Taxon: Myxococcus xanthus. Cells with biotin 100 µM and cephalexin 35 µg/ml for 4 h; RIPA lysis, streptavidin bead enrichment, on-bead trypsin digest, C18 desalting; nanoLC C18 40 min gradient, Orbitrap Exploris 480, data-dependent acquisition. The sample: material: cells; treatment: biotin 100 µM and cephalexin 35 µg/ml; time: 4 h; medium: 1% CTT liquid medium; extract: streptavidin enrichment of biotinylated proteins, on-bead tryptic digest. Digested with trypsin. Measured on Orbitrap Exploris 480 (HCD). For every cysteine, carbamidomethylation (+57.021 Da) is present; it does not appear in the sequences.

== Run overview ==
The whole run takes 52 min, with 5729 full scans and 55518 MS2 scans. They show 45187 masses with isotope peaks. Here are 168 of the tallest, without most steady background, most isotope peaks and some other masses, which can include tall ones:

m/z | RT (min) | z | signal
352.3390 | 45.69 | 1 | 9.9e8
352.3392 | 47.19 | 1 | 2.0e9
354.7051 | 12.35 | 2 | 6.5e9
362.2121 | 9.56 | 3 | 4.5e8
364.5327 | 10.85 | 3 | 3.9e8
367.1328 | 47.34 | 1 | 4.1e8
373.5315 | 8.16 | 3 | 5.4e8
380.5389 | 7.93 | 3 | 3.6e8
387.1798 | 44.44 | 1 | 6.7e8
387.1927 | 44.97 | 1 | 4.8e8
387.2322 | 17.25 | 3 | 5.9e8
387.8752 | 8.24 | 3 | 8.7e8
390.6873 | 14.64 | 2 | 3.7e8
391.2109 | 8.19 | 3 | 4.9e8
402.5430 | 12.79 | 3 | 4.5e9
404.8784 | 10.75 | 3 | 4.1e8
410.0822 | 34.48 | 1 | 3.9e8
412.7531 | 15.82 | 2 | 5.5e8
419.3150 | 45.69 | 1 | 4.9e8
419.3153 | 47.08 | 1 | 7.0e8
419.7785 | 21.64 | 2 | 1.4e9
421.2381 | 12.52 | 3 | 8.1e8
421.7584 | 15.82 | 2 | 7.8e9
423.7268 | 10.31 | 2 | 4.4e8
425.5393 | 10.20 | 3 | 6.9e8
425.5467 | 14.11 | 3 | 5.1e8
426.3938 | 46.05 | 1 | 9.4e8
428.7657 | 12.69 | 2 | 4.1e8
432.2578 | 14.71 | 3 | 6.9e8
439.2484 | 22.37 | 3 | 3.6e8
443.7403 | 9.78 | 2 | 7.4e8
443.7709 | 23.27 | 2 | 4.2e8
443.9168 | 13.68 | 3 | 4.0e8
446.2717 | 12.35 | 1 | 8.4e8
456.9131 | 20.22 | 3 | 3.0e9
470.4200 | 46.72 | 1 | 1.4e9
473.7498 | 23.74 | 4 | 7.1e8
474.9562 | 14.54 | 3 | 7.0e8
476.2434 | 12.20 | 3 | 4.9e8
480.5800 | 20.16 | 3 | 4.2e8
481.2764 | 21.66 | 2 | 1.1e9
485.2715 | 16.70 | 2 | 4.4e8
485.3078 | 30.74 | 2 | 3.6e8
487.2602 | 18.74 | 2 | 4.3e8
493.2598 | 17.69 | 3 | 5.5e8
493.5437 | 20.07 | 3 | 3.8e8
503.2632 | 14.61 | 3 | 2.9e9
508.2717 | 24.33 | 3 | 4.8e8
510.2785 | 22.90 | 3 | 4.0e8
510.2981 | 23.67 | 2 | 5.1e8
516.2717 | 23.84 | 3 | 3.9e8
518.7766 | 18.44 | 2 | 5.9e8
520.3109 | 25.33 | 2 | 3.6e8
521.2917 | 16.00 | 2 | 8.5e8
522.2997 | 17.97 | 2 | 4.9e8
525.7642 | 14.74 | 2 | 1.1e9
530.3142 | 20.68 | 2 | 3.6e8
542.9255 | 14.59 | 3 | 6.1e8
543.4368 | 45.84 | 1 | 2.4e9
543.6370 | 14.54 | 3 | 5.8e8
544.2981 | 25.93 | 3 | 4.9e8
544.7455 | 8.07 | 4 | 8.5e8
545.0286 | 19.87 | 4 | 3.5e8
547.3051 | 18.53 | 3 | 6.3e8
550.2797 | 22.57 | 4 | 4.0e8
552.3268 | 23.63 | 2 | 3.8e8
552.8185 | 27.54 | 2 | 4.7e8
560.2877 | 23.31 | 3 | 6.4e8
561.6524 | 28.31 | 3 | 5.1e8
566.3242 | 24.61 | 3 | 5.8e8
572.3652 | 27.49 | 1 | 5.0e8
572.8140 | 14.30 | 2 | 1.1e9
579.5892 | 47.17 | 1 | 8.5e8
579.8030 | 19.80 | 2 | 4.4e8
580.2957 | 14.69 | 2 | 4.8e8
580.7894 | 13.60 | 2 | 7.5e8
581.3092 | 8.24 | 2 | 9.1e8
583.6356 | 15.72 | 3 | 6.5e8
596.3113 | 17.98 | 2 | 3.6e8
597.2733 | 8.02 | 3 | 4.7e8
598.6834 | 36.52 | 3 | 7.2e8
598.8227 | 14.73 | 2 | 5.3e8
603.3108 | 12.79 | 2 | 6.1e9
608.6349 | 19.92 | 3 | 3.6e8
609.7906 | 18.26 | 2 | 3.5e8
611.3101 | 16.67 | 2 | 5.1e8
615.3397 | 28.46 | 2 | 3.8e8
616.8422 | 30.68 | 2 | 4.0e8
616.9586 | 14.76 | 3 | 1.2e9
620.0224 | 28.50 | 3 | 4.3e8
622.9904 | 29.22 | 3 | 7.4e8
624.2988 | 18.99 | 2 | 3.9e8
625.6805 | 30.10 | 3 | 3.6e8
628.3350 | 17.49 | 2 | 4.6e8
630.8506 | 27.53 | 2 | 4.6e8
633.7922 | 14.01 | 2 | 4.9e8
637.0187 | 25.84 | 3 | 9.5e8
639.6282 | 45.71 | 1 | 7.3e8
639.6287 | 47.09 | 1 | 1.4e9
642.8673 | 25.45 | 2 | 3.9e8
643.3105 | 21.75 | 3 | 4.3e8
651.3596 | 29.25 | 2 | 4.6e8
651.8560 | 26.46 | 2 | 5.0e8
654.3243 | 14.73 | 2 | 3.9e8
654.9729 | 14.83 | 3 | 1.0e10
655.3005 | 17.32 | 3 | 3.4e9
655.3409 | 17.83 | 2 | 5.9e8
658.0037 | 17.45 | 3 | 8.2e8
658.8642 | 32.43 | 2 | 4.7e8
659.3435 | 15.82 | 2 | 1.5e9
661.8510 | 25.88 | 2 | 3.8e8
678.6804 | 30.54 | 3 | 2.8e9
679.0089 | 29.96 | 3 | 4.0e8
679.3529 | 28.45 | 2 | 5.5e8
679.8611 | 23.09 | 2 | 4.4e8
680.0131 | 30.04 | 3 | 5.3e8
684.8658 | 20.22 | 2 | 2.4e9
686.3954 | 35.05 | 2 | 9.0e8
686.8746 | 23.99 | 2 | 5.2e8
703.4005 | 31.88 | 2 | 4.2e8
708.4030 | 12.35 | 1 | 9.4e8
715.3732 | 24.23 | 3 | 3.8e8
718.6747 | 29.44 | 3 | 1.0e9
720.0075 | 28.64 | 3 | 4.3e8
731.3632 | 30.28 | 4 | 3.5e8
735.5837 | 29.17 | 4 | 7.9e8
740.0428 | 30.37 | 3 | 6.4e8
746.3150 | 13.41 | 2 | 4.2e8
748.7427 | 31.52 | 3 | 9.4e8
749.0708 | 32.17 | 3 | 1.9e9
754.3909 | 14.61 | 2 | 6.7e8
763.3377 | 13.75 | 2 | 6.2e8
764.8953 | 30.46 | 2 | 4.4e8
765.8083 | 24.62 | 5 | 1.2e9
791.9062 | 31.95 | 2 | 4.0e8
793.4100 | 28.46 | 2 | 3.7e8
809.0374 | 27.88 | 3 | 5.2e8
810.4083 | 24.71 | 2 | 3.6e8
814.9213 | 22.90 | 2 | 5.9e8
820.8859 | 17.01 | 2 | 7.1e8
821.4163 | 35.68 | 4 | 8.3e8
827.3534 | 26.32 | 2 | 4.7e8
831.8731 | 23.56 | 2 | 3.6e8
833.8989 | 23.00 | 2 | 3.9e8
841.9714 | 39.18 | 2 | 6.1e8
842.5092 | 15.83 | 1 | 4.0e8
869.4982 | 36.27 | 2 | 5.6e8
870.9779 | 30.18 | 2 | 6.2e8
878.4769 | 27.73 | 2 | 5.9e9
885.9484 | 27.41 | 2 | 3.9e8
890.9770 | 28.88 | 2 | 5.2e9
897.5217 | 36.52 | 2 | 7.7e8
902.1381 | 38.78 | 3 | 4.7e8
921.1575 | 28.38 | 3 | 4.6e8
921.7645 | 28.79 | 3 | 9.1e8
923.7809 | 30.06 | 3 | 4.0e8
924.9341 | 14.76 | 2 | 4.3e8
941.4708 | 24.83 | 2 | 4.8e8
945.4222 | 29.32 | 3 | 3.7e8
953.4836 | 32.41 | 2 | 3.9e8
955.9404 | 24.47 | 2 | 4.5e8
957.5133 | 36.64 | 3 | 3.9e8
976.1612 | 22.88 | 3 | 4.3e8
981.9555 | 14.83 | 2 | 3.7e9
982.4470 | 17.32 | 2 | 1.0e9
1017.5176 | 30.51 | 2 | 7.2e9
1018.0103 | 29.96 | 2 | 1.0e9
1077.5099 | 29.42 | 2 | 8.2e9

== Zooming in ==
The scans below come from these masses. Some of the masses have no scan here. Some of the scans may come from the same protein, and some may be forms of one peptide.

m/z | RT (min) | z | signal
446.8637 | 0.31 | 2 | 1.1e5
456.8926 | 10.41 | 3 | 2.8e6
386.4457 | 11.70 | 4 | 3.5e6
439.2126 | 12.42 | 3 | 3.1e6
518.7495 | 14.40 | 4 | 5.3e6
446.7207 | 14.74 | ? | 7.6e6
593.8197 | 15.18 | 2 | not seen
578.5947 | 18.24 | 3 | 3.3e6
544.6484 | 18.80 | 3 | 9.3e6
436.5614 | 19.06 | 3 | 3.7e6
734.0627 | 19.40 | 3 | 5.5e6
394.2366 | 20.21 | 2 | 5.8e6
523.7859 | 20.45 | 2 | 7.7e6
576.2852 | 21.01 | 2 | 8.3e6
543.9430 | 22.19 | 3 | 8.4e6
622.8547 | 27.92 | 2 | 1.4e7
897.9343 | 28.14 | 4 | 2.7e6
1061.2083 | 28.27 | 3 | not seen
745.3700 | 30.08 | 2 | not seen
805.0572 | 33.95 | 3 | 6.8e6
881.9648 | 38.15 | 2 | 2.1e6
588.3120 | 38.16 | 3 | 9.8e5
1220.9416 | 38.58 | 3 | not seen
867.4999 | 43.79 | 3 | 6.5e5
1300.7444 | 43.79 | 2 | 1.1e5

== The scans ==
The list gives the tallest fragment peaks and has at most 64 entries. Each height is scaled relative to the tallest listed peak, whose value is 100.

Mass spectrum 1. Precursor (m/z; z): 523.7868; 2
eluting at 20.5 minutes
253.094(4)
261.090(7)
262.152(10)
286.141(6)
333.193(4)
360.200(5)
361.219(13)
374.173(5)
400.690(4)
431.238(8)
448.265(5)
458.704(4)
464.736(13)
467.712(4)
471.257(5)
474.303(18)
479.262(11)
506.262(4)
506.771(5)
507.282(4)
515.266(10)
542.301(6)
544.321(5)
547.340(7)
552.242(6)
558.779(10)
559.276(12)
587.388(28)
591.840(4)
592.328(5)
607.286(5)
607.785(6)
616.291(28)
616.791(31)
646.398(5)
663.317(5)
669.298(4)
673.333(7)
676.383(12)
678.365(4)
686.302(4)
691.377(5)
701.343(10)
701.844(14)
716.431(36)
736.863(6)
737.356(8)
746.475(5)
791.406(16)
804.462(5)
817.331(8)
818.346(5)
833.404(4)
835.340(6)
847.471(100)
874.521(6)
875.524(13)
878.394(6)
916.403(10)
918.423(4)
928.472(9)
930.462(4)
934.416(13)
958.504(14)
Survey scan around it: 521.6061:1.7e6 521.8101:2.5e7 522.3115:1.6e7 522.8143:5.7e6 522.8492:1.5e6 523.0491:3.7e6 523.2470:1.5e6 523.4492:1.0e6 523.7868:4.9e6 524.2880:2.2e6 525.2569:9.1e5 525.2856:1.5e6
Best candidate: AQMELLVSR, probability 99%
Peak annotations: 262.152 is y2 | 361.219 is y3 | 374.173 is int(MEL) | 474.303 is y4 | 479.262 is y8-18^2+ | 587.388 is y5 | 716.431 is y6 | 847.471 is y7 | 958.504 is y8-17

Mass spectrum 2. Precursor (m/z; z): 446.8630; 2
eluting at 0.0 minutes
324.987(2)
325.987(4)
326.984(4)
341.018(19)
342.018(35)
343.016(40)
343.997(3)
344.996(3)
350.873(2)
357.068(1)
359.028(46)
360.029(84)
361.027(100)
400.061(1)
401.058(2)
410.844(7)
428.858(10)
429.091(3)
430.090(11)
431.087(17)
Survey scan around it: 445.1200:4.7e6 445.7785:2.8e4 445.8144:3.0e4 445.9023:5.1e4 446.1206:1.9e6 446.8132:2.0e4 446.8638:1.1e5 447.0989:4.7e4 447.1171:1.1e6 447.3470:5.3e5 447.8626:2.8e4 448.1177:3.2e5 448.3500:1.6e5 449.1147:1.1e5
Best candidate: none found

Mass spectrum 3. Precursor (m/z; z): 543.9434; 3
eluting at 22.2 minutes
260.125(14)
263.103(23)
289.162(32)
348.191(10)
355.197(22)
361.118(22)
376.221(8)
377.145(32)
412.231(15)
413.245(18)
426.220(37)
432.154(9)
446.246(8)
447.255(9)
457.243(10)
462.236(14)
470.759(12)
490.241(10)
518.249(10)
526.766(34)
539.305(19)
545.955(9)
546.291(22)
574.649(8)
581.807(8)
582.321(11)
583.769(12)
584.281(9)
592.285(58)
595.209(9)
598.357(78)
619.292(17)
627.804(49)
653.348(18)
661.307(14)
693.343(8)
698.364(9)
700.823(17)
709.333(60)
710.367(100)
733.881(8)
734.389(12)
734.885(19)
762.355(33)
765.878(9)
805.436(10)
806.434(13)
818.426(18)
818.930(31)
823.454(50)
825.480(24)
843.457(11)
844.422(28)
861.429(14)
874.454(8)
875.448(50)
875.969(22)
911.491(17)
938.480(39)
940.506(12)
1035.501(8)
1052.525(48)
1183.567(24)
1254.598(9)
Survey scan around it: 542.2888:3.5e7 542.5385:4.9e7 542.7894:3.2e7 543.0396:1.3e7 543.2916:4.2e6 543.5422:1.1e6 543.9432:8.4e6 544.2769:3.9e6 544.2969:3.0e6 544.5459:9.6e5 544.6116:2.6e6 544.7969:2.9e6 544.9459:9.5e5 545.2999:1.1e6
Best candidate: VLYAMNDLGNLHNR, probability 99%
Peak annotations: 289.162 is y2 | 348.191 is int(LYA) | 361.118 is int(MND) | 376.221 is b3 | 412.231 is y7^2+ | 426.220 is y3 | 432.154 is int(AMND) | 518.249 is y9-17^2+ | 526.766 is y9^2+ | 539.305 is y4 | 583.769 is y10-17^2+ | 592.285 is y10^2+ | 619.292 is y11-17^2+ | 627.804 is y11^2+ | 653.348 is y5 | 693.343 is y6-17 | 700.823 is y12-17^2+ | 709.333 is y12^2+ | 710.367 is y6 | 765.878 is y13^2+ | 806.434 is y7-17 | 823.454 is y7 | 938.480 is y8 | 1035.501 is y9-17 | 1052.525 is y9 | 1183.567 is y10 | 1254.598 is y11

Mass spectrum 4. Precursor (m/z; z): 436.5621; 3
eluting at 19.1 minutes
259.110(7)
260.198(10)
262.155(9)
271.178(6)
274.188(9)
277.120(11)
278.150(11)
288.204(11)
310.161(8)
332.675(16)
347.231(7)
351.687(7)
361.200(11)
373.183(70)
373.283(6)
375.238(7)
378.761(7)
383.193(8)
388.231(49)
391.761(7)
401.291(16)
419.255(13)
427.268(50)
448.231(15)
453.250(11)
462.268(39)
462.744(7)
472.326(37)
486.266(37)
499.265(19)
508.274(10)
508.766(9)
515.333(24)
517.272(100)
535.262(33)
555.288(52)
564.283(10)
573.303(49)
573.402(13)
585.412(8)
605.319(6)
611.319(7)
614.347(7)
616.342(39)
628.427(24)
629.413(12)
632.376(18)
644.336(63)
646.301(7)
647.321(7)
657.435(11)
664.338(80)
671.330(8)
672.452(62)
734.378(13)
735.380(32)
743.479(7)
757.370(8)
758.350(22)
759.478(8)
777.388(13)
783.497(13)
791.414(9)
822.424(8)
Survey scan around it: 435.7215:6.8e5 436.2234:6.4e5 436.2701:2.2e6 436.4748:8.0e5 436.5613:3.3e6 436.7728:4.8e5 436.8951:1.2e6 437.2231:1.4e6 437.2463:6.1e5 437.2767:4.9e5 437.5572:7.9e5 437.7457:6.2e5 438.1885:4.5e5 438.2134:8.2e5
Best candidate: RTDLSAFENVR, probability 99%
Peak annotations: 259.110 is int(FE-18) | 274.188 is y2 | 277.120 is int(FE) | 278.150 is b5-18^2+ | 332.675 is y5^2+ | 373.183 is b3 | 388.231 is y3 | 486.266 is b4 | 499.265 is y4-18 | 517.272 is y4 | 555.288 is b5-18 | 573.303 is b5 | 616.342 is a6 | 644.336 is b6 | 647.321 is y5-17 | 664.338 is y5 | 735.380 is y6 | 791.414 is b7 | 822.424 is y7

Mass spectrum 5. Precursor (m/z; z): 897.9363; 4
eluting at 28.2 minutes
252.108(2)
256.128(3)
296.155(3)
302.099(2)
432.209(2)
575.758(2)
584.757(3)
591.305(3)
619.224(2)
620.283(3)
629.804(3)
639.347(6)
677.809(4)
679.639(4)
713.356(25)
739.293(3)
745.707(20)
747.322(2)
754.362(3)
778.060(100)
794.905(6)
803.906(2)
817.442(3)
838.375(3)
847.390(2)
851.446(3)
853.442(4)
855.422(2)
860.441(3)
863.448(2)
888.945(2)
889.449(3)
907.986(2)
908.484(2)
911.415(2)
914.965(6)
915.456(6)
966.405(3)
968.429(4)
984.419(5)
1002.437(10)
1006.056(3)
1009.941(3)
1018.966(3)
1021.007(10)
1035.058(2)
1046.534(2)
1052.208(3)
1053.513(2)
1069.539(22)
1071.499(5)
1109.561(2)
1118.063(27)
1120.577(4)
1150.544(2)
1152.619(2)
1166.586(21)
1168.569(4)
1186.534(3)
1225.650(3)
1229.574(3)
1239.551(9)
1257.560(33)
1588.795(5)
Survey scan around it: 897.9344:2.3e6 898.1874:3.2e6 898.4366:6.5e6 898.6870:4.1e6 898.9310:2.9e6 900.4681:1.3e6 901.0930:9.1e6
Best candidate: ADDTTDKPASPSAPPPPDSAGELIPVNIEDEMRR, probability 90%
Peak annotations: 256.128 is int(PAS) | 296.155 is y4^2+ | 302.099 is b3 | 584.757 is b12-18^2+ | 591.305 is y4 | 619.224 is b6 | 620.283 is b13-18^2+ | 677.809 is b14^2+ | 713.356 is y19^3+ | 745.707 is y20^3+ | 747.322 is b7 | 778.060 is y21^3+ | 914.965 is y16^2+ | 984.419 is b10-18 | 1002.437 is b10 | 1021.007 is y18^2+ | 1069.539 is y19^2+ | 1109.561 is y20-17^2+ | 1118.063 is y20^2+ | 1166.586 is y21^2+ | 1186.534 is b12 | 1229.574 is a13 | 1239.551 is b13-18 | 1257.560 is b13

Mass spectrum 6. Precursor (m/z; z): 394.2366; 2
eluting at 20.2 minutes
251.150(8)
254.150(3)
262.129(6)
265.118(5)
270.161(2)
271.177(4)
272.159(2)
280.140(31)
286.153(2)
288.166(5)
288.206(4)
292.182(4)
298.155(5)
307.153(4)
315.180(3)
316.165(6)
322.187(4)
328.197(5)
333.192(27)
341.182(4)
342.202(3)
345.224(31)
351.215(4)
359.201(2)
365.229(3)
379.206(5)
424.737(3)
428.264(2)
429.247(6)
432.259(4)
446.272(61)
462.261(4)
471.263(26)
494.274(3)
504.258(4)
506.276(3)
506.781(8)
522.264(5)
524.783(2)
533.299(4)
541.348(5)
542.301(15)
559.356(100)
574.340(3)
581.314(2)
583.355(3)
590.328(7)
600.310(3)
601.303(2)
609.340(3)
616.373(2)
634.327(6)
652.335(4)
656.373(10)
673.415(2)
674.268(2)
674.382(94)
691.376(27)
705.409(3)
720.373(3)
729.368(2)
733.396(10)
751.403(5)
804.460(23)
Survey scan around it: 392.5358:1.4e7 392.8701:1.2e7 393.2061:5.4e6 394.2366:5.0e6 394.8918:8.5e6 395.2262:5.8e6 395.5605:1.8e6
Best candidate: LDLTGLR, probability 99%
Peak annotations: 254.150 is int(LTG-18) | 271.177 is y2-17 | 272.159 is int(LTG) | 288.206 is y2 | 328.197 is y3-17 | 342.202 is b3 | 345.224 is y3 | 428.264 is y4-18 | 429.247 is y4-17 | 446.272 is y4 | 541.348 is y5-18 | 559.356 is y5 | 656.373 is y6-18 | 674.382 is y6

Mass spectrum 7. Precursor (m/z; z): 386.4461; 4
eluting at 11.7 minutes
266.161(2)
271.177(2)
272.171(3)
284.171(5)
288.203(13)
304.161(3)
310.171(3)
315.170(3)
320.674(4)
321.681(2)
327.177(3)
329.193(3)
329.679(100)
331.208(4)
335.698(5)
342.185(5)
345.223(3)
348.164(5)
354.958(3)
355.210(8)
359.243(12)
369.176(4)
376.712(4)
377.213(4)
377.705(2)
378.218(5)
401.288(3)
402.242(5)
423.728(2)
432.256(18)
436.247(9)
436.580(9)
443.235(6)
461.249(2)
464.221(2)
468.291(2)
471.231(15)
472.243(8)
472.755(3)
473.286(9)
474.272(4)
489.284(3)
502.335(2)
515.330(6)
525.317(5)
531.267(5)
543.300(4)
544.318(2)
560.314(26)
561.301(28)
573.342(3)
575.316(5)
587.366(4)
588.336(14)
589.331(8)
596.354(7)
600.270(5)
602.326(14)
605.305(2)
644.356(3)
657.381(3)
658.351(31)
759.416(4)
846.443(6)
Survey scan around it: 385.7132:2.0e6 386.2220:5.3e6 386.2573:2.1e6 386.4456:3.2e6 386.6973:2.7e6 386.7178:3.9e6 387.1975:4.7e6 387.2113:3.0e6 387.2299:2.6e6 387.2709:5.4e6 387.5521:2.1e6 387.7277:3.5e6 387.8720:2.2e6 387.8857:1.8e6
Best candidate: ARNEEPSYAGLAHK, probability 90%
Peak annotations: 266.161 is y2-18 | 284.171 is y2 | 315.170 is y9^3+ | 342.185 is b3 | 355.210 is y3 | 423.728 is y8^2+ | 443.235 is a4 | 468.291 is y4 | 471.231 is b4 | 525.317 is y5 | 596.354 is y6 | 600.270 is b5 | 759.416 is y7 | 846.443 is y8

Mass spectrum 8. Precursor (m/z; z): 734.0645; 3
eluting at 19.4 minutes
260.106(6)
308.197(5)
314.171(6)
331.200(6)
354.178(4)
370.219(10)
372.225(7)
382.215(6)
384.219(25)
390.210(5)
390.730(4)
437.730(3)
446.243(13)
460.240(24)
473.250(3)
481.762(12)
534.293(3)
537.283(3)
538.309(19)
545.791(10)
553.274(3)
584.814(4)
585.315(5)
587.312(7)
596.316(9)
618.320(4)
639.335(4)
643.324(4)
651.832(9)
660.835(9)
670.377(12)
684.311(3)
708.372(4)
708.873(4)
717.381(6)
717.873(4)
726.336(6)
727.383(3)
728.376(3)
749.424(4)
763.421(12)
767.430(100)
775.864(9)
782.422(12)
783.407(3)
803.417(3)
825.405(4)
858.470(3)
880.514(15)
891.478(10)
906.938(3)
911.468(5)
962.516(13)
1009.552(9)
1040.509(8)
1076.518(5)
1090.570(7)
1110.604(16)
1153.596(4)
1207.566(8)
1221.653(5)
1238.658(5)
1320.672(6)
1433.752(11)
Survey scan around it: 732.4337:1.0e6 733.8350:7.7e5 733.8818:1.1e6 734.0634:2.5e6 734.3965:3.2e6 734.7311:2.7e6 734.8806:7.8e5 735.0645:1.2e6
Best candidate: VNRPAPQQAQTELPPLPESK, probability 99%
Peak annotations: 308.197 is int(LPP) | 354.178 is int(PQQ) | 370.219 is b3 | 382.215 is b7^2+ | 384.219 is y7^2+ | 437.730 is b8-17^2+ | 446.243 is b8^2+ | 460.240 is y4 | 473.250 is b9-17^2+ | 481.762 is b9^2+ | 534.293 is int(PPLPE) | 537.283 is b10-17^2+ | 538.309 is b5 | 545.791 is b10^2+ | 553.274 is int(PQQAQ) | 587.312 is b11-18^2+ | 596.316 is b11^2+ | 651.832 is b12-18^2+ | 660.835 is b12^2+ | 670.377 is y6 | 708.372 is b13-18^2+ | 708.873 is b13-18^2+ 13C | 717.381 is b13^2+ | 749.424 is y7-18 | 763.421 is b7 | 767.430 is y7 | 783.407 is y14^2+ | 880.514 is y8 | 891.478 is b8 | 962.516 is b9 | 1009.552 is y9 | 1090.570 is b10 | 1110.604 is y10 | 1238.658 is y11 | 1320.672 is b12 | 1433.752 is b13

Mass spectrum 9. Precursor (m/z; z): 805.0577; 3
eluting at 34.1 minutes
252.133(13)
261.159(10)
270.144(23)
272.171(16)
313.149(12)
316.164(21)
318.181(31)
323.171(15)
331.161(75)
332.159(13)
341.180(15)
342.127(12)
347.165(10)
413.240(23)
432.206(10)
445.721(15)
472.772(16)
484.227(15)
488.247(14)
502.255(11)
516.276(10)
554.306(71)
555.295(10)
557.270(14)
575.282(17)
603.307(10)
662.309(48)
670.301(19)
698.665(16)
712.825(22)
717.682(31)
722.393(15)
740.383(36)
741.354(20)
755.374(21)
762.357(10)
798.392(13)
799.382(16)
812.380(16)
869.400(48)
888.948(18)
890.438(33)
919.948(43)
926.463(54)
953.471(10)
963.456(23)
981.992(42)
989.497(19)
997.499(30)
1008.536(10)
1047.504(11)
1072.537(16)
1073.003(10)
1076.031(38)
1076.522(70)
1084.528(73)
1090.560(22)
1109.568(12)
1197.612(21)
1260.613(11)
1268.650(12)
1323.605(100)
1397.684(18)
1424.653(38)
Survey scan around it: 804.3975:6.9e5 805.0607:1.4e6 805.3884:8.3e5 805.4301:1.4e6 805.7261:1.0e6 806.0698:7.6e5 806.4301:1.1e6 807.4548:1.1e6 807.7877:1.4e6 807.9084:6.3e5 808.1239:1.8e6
Best candidate: PATAFSPFAVTPDELGAAWHDGR, probability 99%
Peak annotations: 252.133 is b3-18 | 270.144 is b3 | 316.164 is int(PFA) | 318.181 is int(FAV) | 323.171 is b4-18 | 332.159 is int(FSP) | 341.180 is b4 | 342.127 is int(PDE) | 347.165 is y3 | 484.227 is y4 | 488.247 is b5 | 557.270 is b6-18 | 575.282 is b6 | 662.309 is y12^2+ | 670.301 is y5 | 712.825 is y13^2+ | 741.354 is y6 | 762.357 is y14^2+ | 799.382 is precursor-17^3+ | 812.380 is y7 | 869.400 is y8 | 890.438 is b9 | 919.948 is y17^2+ | 963.456 is y18^2+ | 989.497 is b10 | 1072.537 is b11-18 | 1090.560 is b11 | 1323.605 is y12 | 1424.653 is y13

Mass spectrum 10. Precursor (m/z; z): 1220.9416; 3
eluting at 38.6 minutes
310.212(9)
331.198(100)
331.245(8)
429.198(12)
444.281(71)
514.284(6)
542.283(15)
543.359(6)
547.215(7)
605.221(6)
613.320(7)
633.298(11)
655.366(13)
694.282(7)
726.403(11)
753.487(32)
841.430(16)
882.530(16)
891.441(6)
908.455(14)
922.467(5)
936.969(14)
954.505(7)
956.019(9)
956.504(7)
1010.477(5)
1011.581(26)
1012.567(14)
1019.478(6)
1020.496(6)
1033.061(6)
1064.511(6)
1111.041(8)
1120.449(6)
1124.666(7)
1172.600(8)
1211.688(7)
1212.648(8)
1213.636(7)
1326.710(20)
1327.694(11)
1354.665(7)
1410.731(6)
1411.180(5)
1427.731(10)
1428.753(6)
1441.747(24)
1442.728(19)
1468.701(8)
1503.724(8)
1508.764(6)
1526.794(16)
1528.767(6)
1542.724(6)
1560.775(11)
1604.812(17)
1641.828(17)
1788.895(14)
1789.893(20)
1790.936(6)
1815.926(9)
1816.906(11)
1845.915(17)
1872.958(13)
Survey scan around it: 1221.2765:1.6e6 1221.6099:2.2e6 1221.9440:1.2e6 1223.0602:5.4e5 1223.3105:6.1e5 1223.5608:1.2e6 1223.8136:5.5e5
Best candidate: LAEDLLADIDKETVDFGPNYDDSLEEPLVLPSK, probability 99%
Peak annotations: 310.212 is int(PLV) | 331.198 is y3 | 429.198 is b4 | 444.281 is y4 | 514.284 is a5 | 542.283 is b5 | 605.221 is int(PNYDD) | 655.366 is b6 | 726.403 is b7 | 753.487 is y7 | 841.430 is b8 | 882.530 is y8 | 908.455 is y16^2+ | 936.969 is y17^2+ | 954.505 is b9 | 1011.581 is y9 | 1020.496 is b19-17^2+ | 1124.666 is y10 | 1211.688 is y11 | 1326.710 is y12 | 1427.731 is b13 | 1441.747 is y13 | 1503.724 is y27^2+ | 1526.794 is b14 | 1604.812 is y14 | 1641.828 is b15 | 1788.895 is b16 | 1789.893 is b16 13C | 1815.926 is y16 | 1845.915 is b17

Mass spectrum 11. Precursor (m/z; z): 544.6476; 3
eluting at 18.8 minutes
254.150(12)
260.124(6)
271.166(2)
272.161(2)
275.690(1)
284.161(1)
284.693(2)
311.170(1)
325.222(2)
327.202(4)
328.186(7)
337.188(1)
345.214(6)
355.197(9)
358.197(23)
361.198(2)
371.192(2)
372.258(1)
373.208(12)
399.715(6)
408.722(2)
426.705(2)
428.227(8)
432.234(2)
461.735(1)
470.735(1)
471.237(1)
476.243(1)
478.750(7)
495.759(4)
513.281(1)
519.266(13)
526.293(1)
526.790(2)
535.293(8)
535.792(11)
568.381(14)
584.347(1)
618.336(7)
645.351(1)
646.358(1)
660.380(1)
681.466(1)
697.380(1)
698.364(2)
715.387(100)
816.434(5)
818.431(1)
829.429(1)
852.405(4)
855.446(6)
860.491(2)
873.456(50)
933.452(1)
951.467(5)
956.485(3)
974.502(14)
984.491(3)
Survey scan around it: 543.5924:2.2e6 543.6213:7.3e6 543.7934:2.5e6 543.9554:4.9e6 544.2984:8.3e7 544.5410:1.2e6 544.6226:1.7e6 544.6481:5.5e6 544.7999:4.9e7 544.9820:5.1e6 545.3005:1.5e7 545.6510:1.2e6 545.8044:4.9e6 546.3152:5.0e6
Best candidate: unidentified

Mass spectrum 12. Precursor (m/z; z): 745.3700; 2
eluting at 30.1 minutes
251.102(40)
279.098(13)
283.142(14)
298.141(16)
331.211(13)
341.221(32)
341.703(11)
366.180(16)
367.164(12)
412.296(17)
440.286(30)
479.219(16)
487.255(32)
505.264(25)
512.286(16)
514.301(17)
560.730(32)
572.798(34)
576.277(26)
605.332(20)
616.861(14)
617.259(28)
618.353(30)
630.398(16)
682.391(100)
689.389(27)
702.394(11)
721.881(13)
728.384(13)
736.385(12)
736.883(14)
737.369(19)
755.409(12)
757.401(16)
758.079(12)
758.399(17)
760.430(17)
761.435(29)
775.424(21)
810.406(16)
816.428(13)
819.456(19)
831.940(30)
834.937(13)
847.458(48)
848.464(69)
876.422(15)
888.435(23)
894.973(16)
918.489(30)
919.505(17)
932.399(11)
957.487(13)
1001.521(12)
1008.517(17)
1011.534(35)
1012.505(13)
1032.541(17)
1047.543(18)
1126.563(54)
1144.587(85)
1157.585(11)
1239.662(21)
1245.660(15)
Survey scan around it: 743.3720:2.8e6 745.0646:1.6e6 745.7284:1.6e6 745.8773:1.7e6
Best candidate: SYLDYSMSVIVGR, probability 99%
Peak annotations: 251.102 is b2 | 331.211 is y3 | 479.219 is b4 | 630.398 is y6 | 761.435 is y7 | 848.464 is y8 | 1011.534 is y9 | 1126.563 is y10 | 1239.662 is y11

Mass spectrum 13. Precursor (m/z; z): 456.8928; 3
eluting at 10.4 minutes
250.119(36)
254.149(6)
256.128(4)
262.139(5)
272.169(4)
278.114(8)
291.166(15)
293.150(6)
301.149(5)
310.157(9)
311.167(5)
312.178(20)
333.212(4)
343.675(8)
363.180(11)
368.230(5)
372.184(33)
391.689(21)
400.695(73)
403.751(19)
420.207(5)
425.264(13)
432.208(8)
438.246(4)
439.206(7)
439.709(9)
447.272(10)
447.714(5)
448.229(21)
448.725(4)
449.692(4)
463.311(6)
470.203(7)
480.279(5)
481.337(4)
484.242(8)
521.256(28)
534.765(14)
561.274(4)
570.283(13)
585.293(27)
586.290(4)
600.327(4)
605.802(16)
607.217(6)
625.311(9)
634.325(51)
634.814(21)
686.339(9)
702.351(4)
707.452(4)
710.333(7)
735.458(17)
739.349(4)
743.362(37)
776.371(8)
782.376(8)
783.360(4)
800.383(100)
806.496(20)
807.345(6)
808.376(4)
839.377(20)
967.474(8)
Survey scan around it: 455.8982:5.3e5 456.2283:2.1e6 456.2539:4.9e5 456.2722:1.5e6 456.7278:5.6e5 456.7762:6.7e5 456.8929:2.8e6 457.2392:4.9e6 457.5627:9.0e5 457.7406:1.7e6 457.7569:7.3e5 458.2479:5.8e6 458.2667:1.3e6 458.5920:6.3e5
Best candidate: TGAATKEDDFVSK, probability 90%
Peak annotations: 301.149 is b4 | 333.212 is y3 | 480.279 is y4 | 484.242 is y8^2+ | 534.765 is y9^2+ | 561.274 is y10-18^2+ | 570.283 is y10^2+ | 605.802 is y11^2+ | 625.311 is y12-18^2+ | 710.333 is y6 | 839.377 is y7 | 967.474 is y8
Probable second peptide in the scan: LGGTCLHR/2 at m/z 457.24, with 312.178 is y2 | 425.264 is y3 | 585.293 is y4 | 686.339 is y5 | 743.362 is y6 | 800.383 is y7

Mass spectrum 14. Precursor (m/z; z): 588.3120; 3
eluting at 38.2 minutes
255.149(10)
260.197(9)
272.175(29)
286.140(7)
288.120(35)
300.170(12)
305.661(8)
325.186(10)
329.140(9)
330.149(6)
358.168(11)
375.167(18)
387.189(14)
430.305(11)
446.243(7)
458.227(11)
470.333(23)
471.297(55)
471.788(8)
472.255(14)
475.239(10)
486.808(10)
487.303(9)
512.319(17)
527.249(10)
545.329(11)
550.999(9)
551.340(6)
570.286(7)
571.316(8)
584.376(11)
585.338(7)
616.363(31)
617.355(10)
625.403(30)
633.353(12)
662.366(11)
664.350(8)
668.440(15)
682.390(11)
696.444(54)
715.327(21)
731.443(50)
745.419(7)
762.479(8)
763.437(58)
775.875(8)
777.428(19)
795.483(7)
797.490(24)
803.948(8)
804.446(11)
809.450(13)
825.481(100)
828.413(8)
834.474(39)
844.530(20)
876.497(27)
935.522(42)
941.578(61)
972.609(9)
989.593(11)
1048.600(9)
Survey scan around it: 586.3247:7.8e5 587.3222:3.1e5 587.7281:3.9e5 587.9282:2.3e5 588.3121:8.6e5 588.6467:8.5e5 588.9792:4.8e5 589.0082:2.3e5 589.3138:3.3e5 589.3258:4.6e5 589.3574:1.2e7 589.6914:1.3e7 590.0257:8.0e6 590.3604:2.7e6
Best candidate: TDAVAEQLTAFADVIAK, probability 99%
Peak annotations: 286.140 is int(DAV) | 288.120 is b3 | 387.189 is b4 | 430.305 is y4 | 458.227 is b5 | 545.329 is y5 | 616.363 is y6 | 715.327 is b7 | 745.419 is y7-18 | 763.437 is y7 | 828.413 is b8 | 834.474 is y8 | 935.522 is y9 | 1048.600 is y10

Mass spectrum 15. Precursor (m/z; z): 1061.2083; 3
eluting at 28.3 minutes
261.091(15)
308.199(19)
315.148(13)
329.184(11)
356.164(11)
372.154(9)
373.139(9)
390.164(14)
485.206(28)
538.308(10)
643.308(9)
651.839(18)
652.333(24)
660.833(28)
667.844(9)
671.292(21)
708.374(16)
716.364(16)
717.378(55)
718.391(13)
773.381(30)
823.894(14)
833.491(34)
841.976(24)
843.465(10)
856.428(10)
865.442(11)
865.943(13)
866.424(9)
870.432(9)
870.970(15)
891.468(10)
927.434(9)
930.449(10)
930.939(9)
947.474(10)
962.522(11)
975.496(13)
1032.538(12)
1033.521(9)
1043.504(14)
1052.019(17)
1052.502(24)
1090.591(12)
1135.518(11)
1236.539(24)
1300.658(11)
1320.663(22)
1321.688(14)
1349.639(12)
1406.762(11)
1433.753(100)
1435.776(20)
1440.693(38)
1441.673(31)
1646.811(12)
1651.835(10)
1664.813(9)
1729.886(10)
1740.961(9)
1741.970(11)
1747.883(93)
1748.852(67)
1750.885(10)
Best candidate: VNRPAPQQAQTELPPLPESK[Biotin]GPGNTGTGL as its M+1 isotope, probability 40%
Peak annotations: 308.199 is int(LPP) | 329.184 is y4-18 | 538.308 is b5 | 651.839 is b12-18^2+ | 652.333 is b12-17^2+ | 660.833 is b12^2+ | 708.374 is b13-18^2+ | 716.364 is y8 | 717.378 is b13^2+ | 773.381 is y9 | 865.442 is y16-18^2+ | 865.943 is y16-18^2+ 13C | 870.970 is b16^2+ | 891.468 is b8 | 962.522 is b9 | 975.496 is b18-17^2+ | 1090.591 is b10 | 1320.663 is b12 | 1433.753 is b13 | 1440.693 is y13 | 1729.886 is y16-18 | 1740.961 is b16 | 1741.970 is b16 13C | 1747.883 is y16

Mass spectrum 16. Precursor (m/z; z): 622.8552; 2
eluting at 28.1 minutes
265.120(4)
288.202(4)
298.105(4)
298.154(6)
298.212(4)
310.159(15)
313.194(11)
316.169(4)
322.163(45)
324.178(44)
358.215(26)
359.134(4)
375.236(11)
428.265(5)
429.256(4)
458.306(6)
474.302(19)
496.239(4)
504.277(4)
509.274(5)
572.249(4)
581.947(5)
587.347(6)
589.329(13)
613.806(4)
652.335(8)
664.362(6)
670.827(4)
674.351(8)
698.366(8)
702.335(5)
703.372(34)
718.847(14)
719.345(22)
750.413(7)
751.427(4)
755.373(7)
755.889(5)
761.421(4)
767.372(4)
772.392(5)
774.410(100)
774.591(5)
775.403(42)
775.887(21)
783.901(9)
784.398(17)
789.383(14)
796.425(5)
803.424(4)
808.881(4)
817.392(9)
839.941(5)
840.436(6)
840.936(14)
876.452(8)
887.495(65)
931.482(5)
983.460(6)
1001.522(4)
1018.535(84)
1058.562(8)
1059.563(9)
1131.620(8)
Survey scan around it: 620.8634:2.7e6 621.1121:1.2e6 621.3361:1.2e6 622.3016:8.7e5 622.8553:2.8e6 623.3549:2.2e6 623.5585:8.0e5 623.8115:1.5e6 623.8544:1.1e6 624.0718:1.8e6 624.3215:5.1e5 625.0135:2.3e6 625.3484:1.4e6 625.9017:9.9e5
Best candidate: LLMLANDVSLR, probability 99%
Peak annotations: 288.202 is y2 | 316.169 is int(MLA) | 358.215 is b3 | 375.236 is y3 | 429.256 is int(LMLA) | 474.302 is y4 | 589.329 is y5 | 703.372 is y6 | 774.410 is y7 | 887.495 is y8 | 1018.535 is y9 | 1131.620 is y10

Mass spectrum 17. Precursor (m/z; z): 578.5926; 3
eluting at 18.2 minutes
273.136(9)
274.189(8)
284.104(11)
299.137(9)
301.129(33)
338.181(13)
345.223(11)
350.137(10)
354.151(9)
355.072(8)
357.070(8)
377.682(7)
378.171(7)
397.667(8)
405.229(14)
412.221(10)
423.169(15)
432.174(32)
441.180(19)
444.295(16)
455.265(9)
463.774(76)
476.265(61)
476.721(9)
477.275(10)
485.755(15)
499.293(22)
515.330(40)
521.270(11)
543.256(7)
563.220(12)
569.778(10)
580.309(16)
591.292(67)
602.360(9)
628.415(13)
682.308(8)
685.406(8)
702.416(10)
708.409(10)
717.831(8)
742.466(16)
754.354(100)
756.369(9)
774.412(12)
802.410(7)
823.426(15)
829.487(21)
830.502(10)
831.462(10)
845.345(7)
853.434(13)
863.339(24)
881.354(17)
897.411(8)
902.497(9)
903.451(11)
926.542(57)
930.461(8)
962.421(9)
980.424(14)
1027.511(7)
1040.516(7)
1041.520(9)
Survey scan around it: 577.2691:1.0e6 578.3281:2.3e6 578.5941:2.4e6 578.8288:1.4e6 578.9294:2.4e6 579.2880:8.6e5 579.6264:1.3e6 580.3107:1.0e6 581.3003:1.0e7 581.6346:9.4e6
Best candidate: YHPHGDSSVYDAMVR, probability 99%
Peak annotations: 273.136 is a2 | 274.189 is y2 | 301.129 is b2 | 350.137 is int(YDA) | 354.151 is b6^2+ | 377.682 is y6^2+ | 397.667 is b7^2+ | 405.229 is y3 | 432.174 is b8-18^2+ | 441.180 is b8^2+ | 476.265 is y4 | 591.292 is y5 | 754.354 is y6 | 853.434 is y7 | 863.339 is b8-18 | 881.354 is b8 | 962.421 is b9-18 | 980.424 is b9
Probable second peptide in the scan: GTAPSNLAVIGR/2 at m/z 578.33, with 345.223 is y3 | 444.295 is y4 | 515.330 is y5 | 628.415 is y6 | 829.487 is y8 | 926.542 is y9

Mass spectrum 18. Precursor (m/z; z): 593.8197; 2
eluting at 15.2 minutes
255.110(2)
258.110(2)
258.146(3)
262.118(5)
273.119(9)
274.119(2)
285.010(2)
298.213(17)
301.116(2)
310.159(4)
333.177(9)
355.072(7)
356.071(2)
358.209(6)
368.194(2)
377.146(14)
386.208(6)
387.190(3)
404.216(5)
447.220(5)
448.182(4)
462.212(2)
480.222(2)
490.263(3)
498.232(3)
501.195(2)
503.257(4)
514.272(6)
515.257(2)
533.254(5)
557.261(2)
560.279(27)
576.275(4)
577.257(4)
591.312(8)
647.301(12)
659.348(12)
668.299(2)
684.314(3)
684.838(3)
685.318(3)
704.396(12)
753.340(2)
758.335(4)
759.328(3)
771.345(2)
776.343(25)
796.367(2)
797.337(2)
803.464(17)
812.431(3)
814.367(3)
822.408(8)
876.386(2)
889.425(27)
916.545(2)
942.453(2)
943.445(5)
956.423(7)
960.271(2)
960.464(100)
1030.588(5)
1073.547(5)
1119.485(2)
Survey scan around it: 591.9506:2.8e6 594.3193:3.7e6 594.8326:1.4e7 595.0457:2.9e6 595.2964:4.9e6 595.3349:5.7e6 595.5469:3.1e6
Best candidate: LIALENEQEK, probability 99%
Peak annotations: 258.110 is int(EQ) | 258.146 is y2-18 | 298.213 is b3 | 386.208 is y3-18 | 387.190 is y3-17 | 404.216 is y3 | 501.195 is int(ENEQ) | 533.254 is y4 | 647.301 is y5 | 758.335 is y6-18 | 776.343 is y6 | 889.425 is y7 | 942.453 is y8-18 | 943.445 is y8-17 | 960.464 is y8 | 1073.547 is y9

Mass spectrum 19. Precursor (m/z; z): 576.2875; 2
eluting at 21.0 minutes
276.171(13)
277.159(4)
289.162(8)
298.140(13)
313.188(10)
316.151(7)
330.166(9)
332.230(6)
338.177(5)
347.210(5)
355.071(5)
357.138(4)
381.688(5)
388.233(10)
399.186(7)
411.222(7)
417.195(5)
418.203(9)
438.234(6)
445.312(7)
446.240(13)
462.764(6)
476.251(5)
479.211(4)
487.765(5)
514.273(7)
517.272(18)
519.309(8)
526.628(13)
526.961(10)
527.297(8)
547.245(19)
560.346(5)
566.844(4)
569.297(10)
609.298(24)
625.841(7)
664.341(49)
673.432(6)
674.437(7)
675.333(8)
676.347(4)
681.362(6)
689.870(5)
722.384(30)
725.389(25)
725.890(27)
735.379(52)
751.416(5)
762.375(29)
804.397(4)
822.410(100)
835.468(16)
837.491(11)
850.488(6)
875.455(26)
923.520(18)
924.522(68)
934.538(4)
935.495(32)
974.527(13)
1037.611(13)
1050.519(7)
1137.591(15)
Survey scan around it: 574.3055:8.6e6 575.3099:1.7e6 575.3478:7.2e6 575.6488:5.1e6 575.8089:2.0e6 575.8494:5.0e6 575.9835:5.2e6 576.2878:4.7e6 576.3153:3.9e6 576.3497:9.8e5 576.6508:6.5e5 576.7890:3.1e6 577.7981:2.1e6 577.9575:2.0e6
Relative to scan 4, this peptide measures about 156.10 Da lighter. Shared peaks include that scan's y3, y4, y5, y6 and y7. Moved by the same mass: that scan's b4 to 330.166 (b3 here), b5 to 417.195 (b4 here).
Best candidate: TDLSAFENVR, probability 99%
Peak annotations: 298.140 is int(DLS-18) | 316.151 is int(DLS) | 330.166 is b3 | 388.233 is y3 | 399.186 is b4-18 | 417.195 is b4 | 517.272 is y4 | 664.341 is y5 | 735.379 is y6 | 804.397 is y7-18 | 822.410 is y7 | 935.495 is y8 | 1050.519 is y9
Probable second peptide in the scan: FKAQIYVLSKEEGGR/3 at m/z 575.65, with 276.171 is b2 | 289.162 is y3 | 347.210 is b3 | 418.203 is y4 | 547.245 is y5 | 751.416 is b6 | 762.375 is y7 | 875.455 is y8 | 974.527 is y9 | 1137.591 is y10

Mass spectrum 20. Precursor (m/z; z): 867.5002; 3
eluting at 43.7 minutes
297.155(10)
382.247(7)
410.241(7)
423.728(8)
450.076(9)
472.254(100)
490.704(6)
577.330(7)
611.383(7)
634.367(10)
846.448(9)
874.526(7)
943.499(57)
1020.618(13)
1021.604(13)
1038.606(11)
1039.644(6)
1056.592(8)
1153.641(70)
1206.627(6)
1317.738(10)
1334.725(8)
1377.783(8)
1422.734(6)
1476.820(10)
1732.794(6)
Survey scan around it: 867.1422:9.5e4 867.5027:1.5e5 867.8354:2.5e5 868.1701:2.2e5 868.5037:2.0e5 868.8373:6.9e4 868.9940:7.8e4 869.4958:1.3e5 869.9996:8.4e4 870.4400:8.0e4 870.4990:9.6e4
Best candidate: VEGLVLLNTVPAAGLPLPPDAAGLFR, probability 90%
Peak annotations: 297.155 is int(PAAG) | 410.241 is int(PAAGL) | 423.728 is y8^2+ | 472.254 is y9^2+ | 577.330 is y11^2+ | 611.383 is b6 | 634.367 is y6 | 846.448 is y8 | 943.499 is y9 | 1020.618 is b10-18 | 1021.604 is b10-17 | 1038.606 is b10 | 1056.592 is y10 | 1153.641 is y11 | 1317.738 is b14-17

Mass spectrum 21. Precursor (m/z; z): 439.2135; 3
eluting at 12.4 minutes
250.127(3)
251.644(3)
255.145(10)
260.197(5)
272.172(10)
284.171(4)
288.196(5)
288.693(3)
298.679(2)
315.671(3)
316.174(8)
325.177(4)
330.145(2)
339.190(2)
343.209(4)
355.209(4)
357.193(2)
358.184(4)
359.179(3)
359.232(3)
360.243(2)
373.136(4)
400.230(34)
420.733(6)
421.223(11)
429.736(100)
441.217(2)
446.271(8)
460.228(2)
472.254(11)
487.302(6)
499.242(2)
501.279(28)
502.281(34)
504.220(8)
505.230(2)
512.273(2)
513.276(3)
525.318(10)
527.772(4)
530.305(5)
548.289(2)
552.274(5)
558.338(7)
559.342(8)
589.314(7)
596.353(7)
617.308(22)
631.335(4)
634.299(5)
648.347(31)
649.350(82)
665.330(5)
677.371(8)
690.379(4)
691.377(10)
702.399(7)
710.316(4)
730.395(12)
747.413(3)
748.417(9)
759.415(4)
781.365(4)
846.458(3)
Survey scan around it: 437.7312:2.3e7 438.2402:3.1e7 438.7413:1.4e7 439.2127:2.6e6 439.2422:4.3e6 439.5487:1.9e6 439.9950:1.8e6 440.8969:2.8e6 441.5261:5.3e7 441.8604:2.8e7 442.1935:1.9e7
Compared with scan 7, this peptide measures about 227.14 Da lighter. Recurring here: that scan's y2, y3, y5, y6 and y7. Moved by the same mass: that scan's b5 to 373.136 (b3 here).
Best candidate: NEEPSYAGLAHK, probability 90%
Peak annotations: 284.171 is y2 | 298.679 is y6^2+ | 355.209 is y3 | 358.184 is y10^3+ | 373.136 is b3 | 472.254 is y9^2+ | 525.318 is y5 | 527.772 is y10-18^2+ | 596.353 is y6 | 759.415 is y7
Probable second peptide in the scan: QVFTGAPR/2 at m/z 438.24, with 272.172 is y2 | 343.209 is y3 | 400.230 is y4 | 501.279 is y5 | 648.347 is y6 | 747.413 is y7

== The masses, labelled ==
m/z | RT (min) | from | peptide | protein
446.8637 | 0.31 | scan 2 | unassigned | -
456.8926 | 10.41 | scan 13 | TGAATKEDDFVSK | gyrA
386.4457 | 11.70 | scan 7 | ARNEEPSYAGLAHK | gyrA
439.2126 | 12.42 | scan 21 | NEEPSYAGLAHK | gyrA
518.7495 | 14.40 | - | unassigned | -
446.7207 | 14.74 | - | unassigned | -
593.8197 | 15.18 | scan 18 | LIALENEQEK | gyrA
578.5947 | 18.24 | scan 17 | YHPHGDSSVYDAMVR | gyrA
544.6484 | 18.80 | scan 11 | unassigned | -
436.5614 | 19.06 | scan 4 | RTDLSAFENVR | gyrA
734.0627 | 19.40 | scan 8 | VNRPAPQQAQTELPPLPESK | Integration host factor (A0A4Y6DMJ6)
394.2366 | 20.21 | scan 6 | LDLTGLR | Alpha/beta hydrolase (A0A7Y4IJA9)
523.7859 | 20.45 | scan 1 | AQMELLVSR | gyrA
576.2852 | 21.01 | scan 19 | TDLSAFENVR | gyrA
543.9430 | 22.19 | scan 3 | VLYAMNDLGNLHNR | gyrA
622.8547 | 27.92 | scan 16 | LLMLANDVSLR | 2-keto-4-pentenoate hydratase (A0AA46PZ35)
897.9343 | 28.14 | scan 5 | ADDTTDKPASPSAPPPPDSAGELIPVNIEDEMRR | gyrA
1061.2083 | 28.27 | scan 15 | VNRPAPQQAQTELPPLPESK[Biotin]GPGNTGTGL as its M+1 isotope (only a guess) | Integration host factor (A0A4Y6DMJ6), if the peptide is right
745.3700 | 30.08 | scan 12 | SYLDYSMSVIVGR | gyrA
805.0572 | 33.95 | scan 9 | PATAFSPFAVTPDELGAAWHDGR | 2-keto-4-pentenoate hydratase (A0AA46PZ35)
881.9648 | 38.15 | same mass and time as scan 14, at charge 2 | TDAVAEQLTAFADVIAK | atpH
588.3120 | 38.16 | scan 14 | TDAVAEQLTAFADVIAK | atpH
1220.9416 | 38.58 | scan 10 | LAEDLLADIDKETVDFGPNYDDSLEEPLVLPSK | gyrA
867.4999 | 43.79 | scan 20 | VEGLVLLNTVPAAGLPLPPDAAGLFR | Alpha/beta hydrolase (A0A7Y4IJA9)
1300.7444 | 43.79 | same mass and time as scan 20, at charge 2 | VEGLVLLNTVPAAGLPLPPDAAGLFR | Alpha/beta hydrolase (A0A7Y4IJA9)

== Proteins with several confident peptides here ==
- Scans 1, 3, 4, 5, 7, 10, 12, 13, 17, 18, 19 and 21: 12 peptides of DNA gyrase subunit A (gyrA, Q1DE91). These scans cover residues 2-48, 64-77, 93-107, 146-178, 453-475, 599-611, 688-698 and 855-864 of its 942 residues.
- Scans 6 and 20: 2 peptides of Alpha/beta hydrolase (HNV28_18550, A0A7Y4IJA9). These scans cover residues 44-50 and 113-138 of its 261 residues.
- Scans 9 and 16: 2 peptides of 2-keto-4-pentenoate hydratase (BHS09_31905, A0AA46PZ35). These scans cover residues 164-174 and 192-214 of its 326 residues.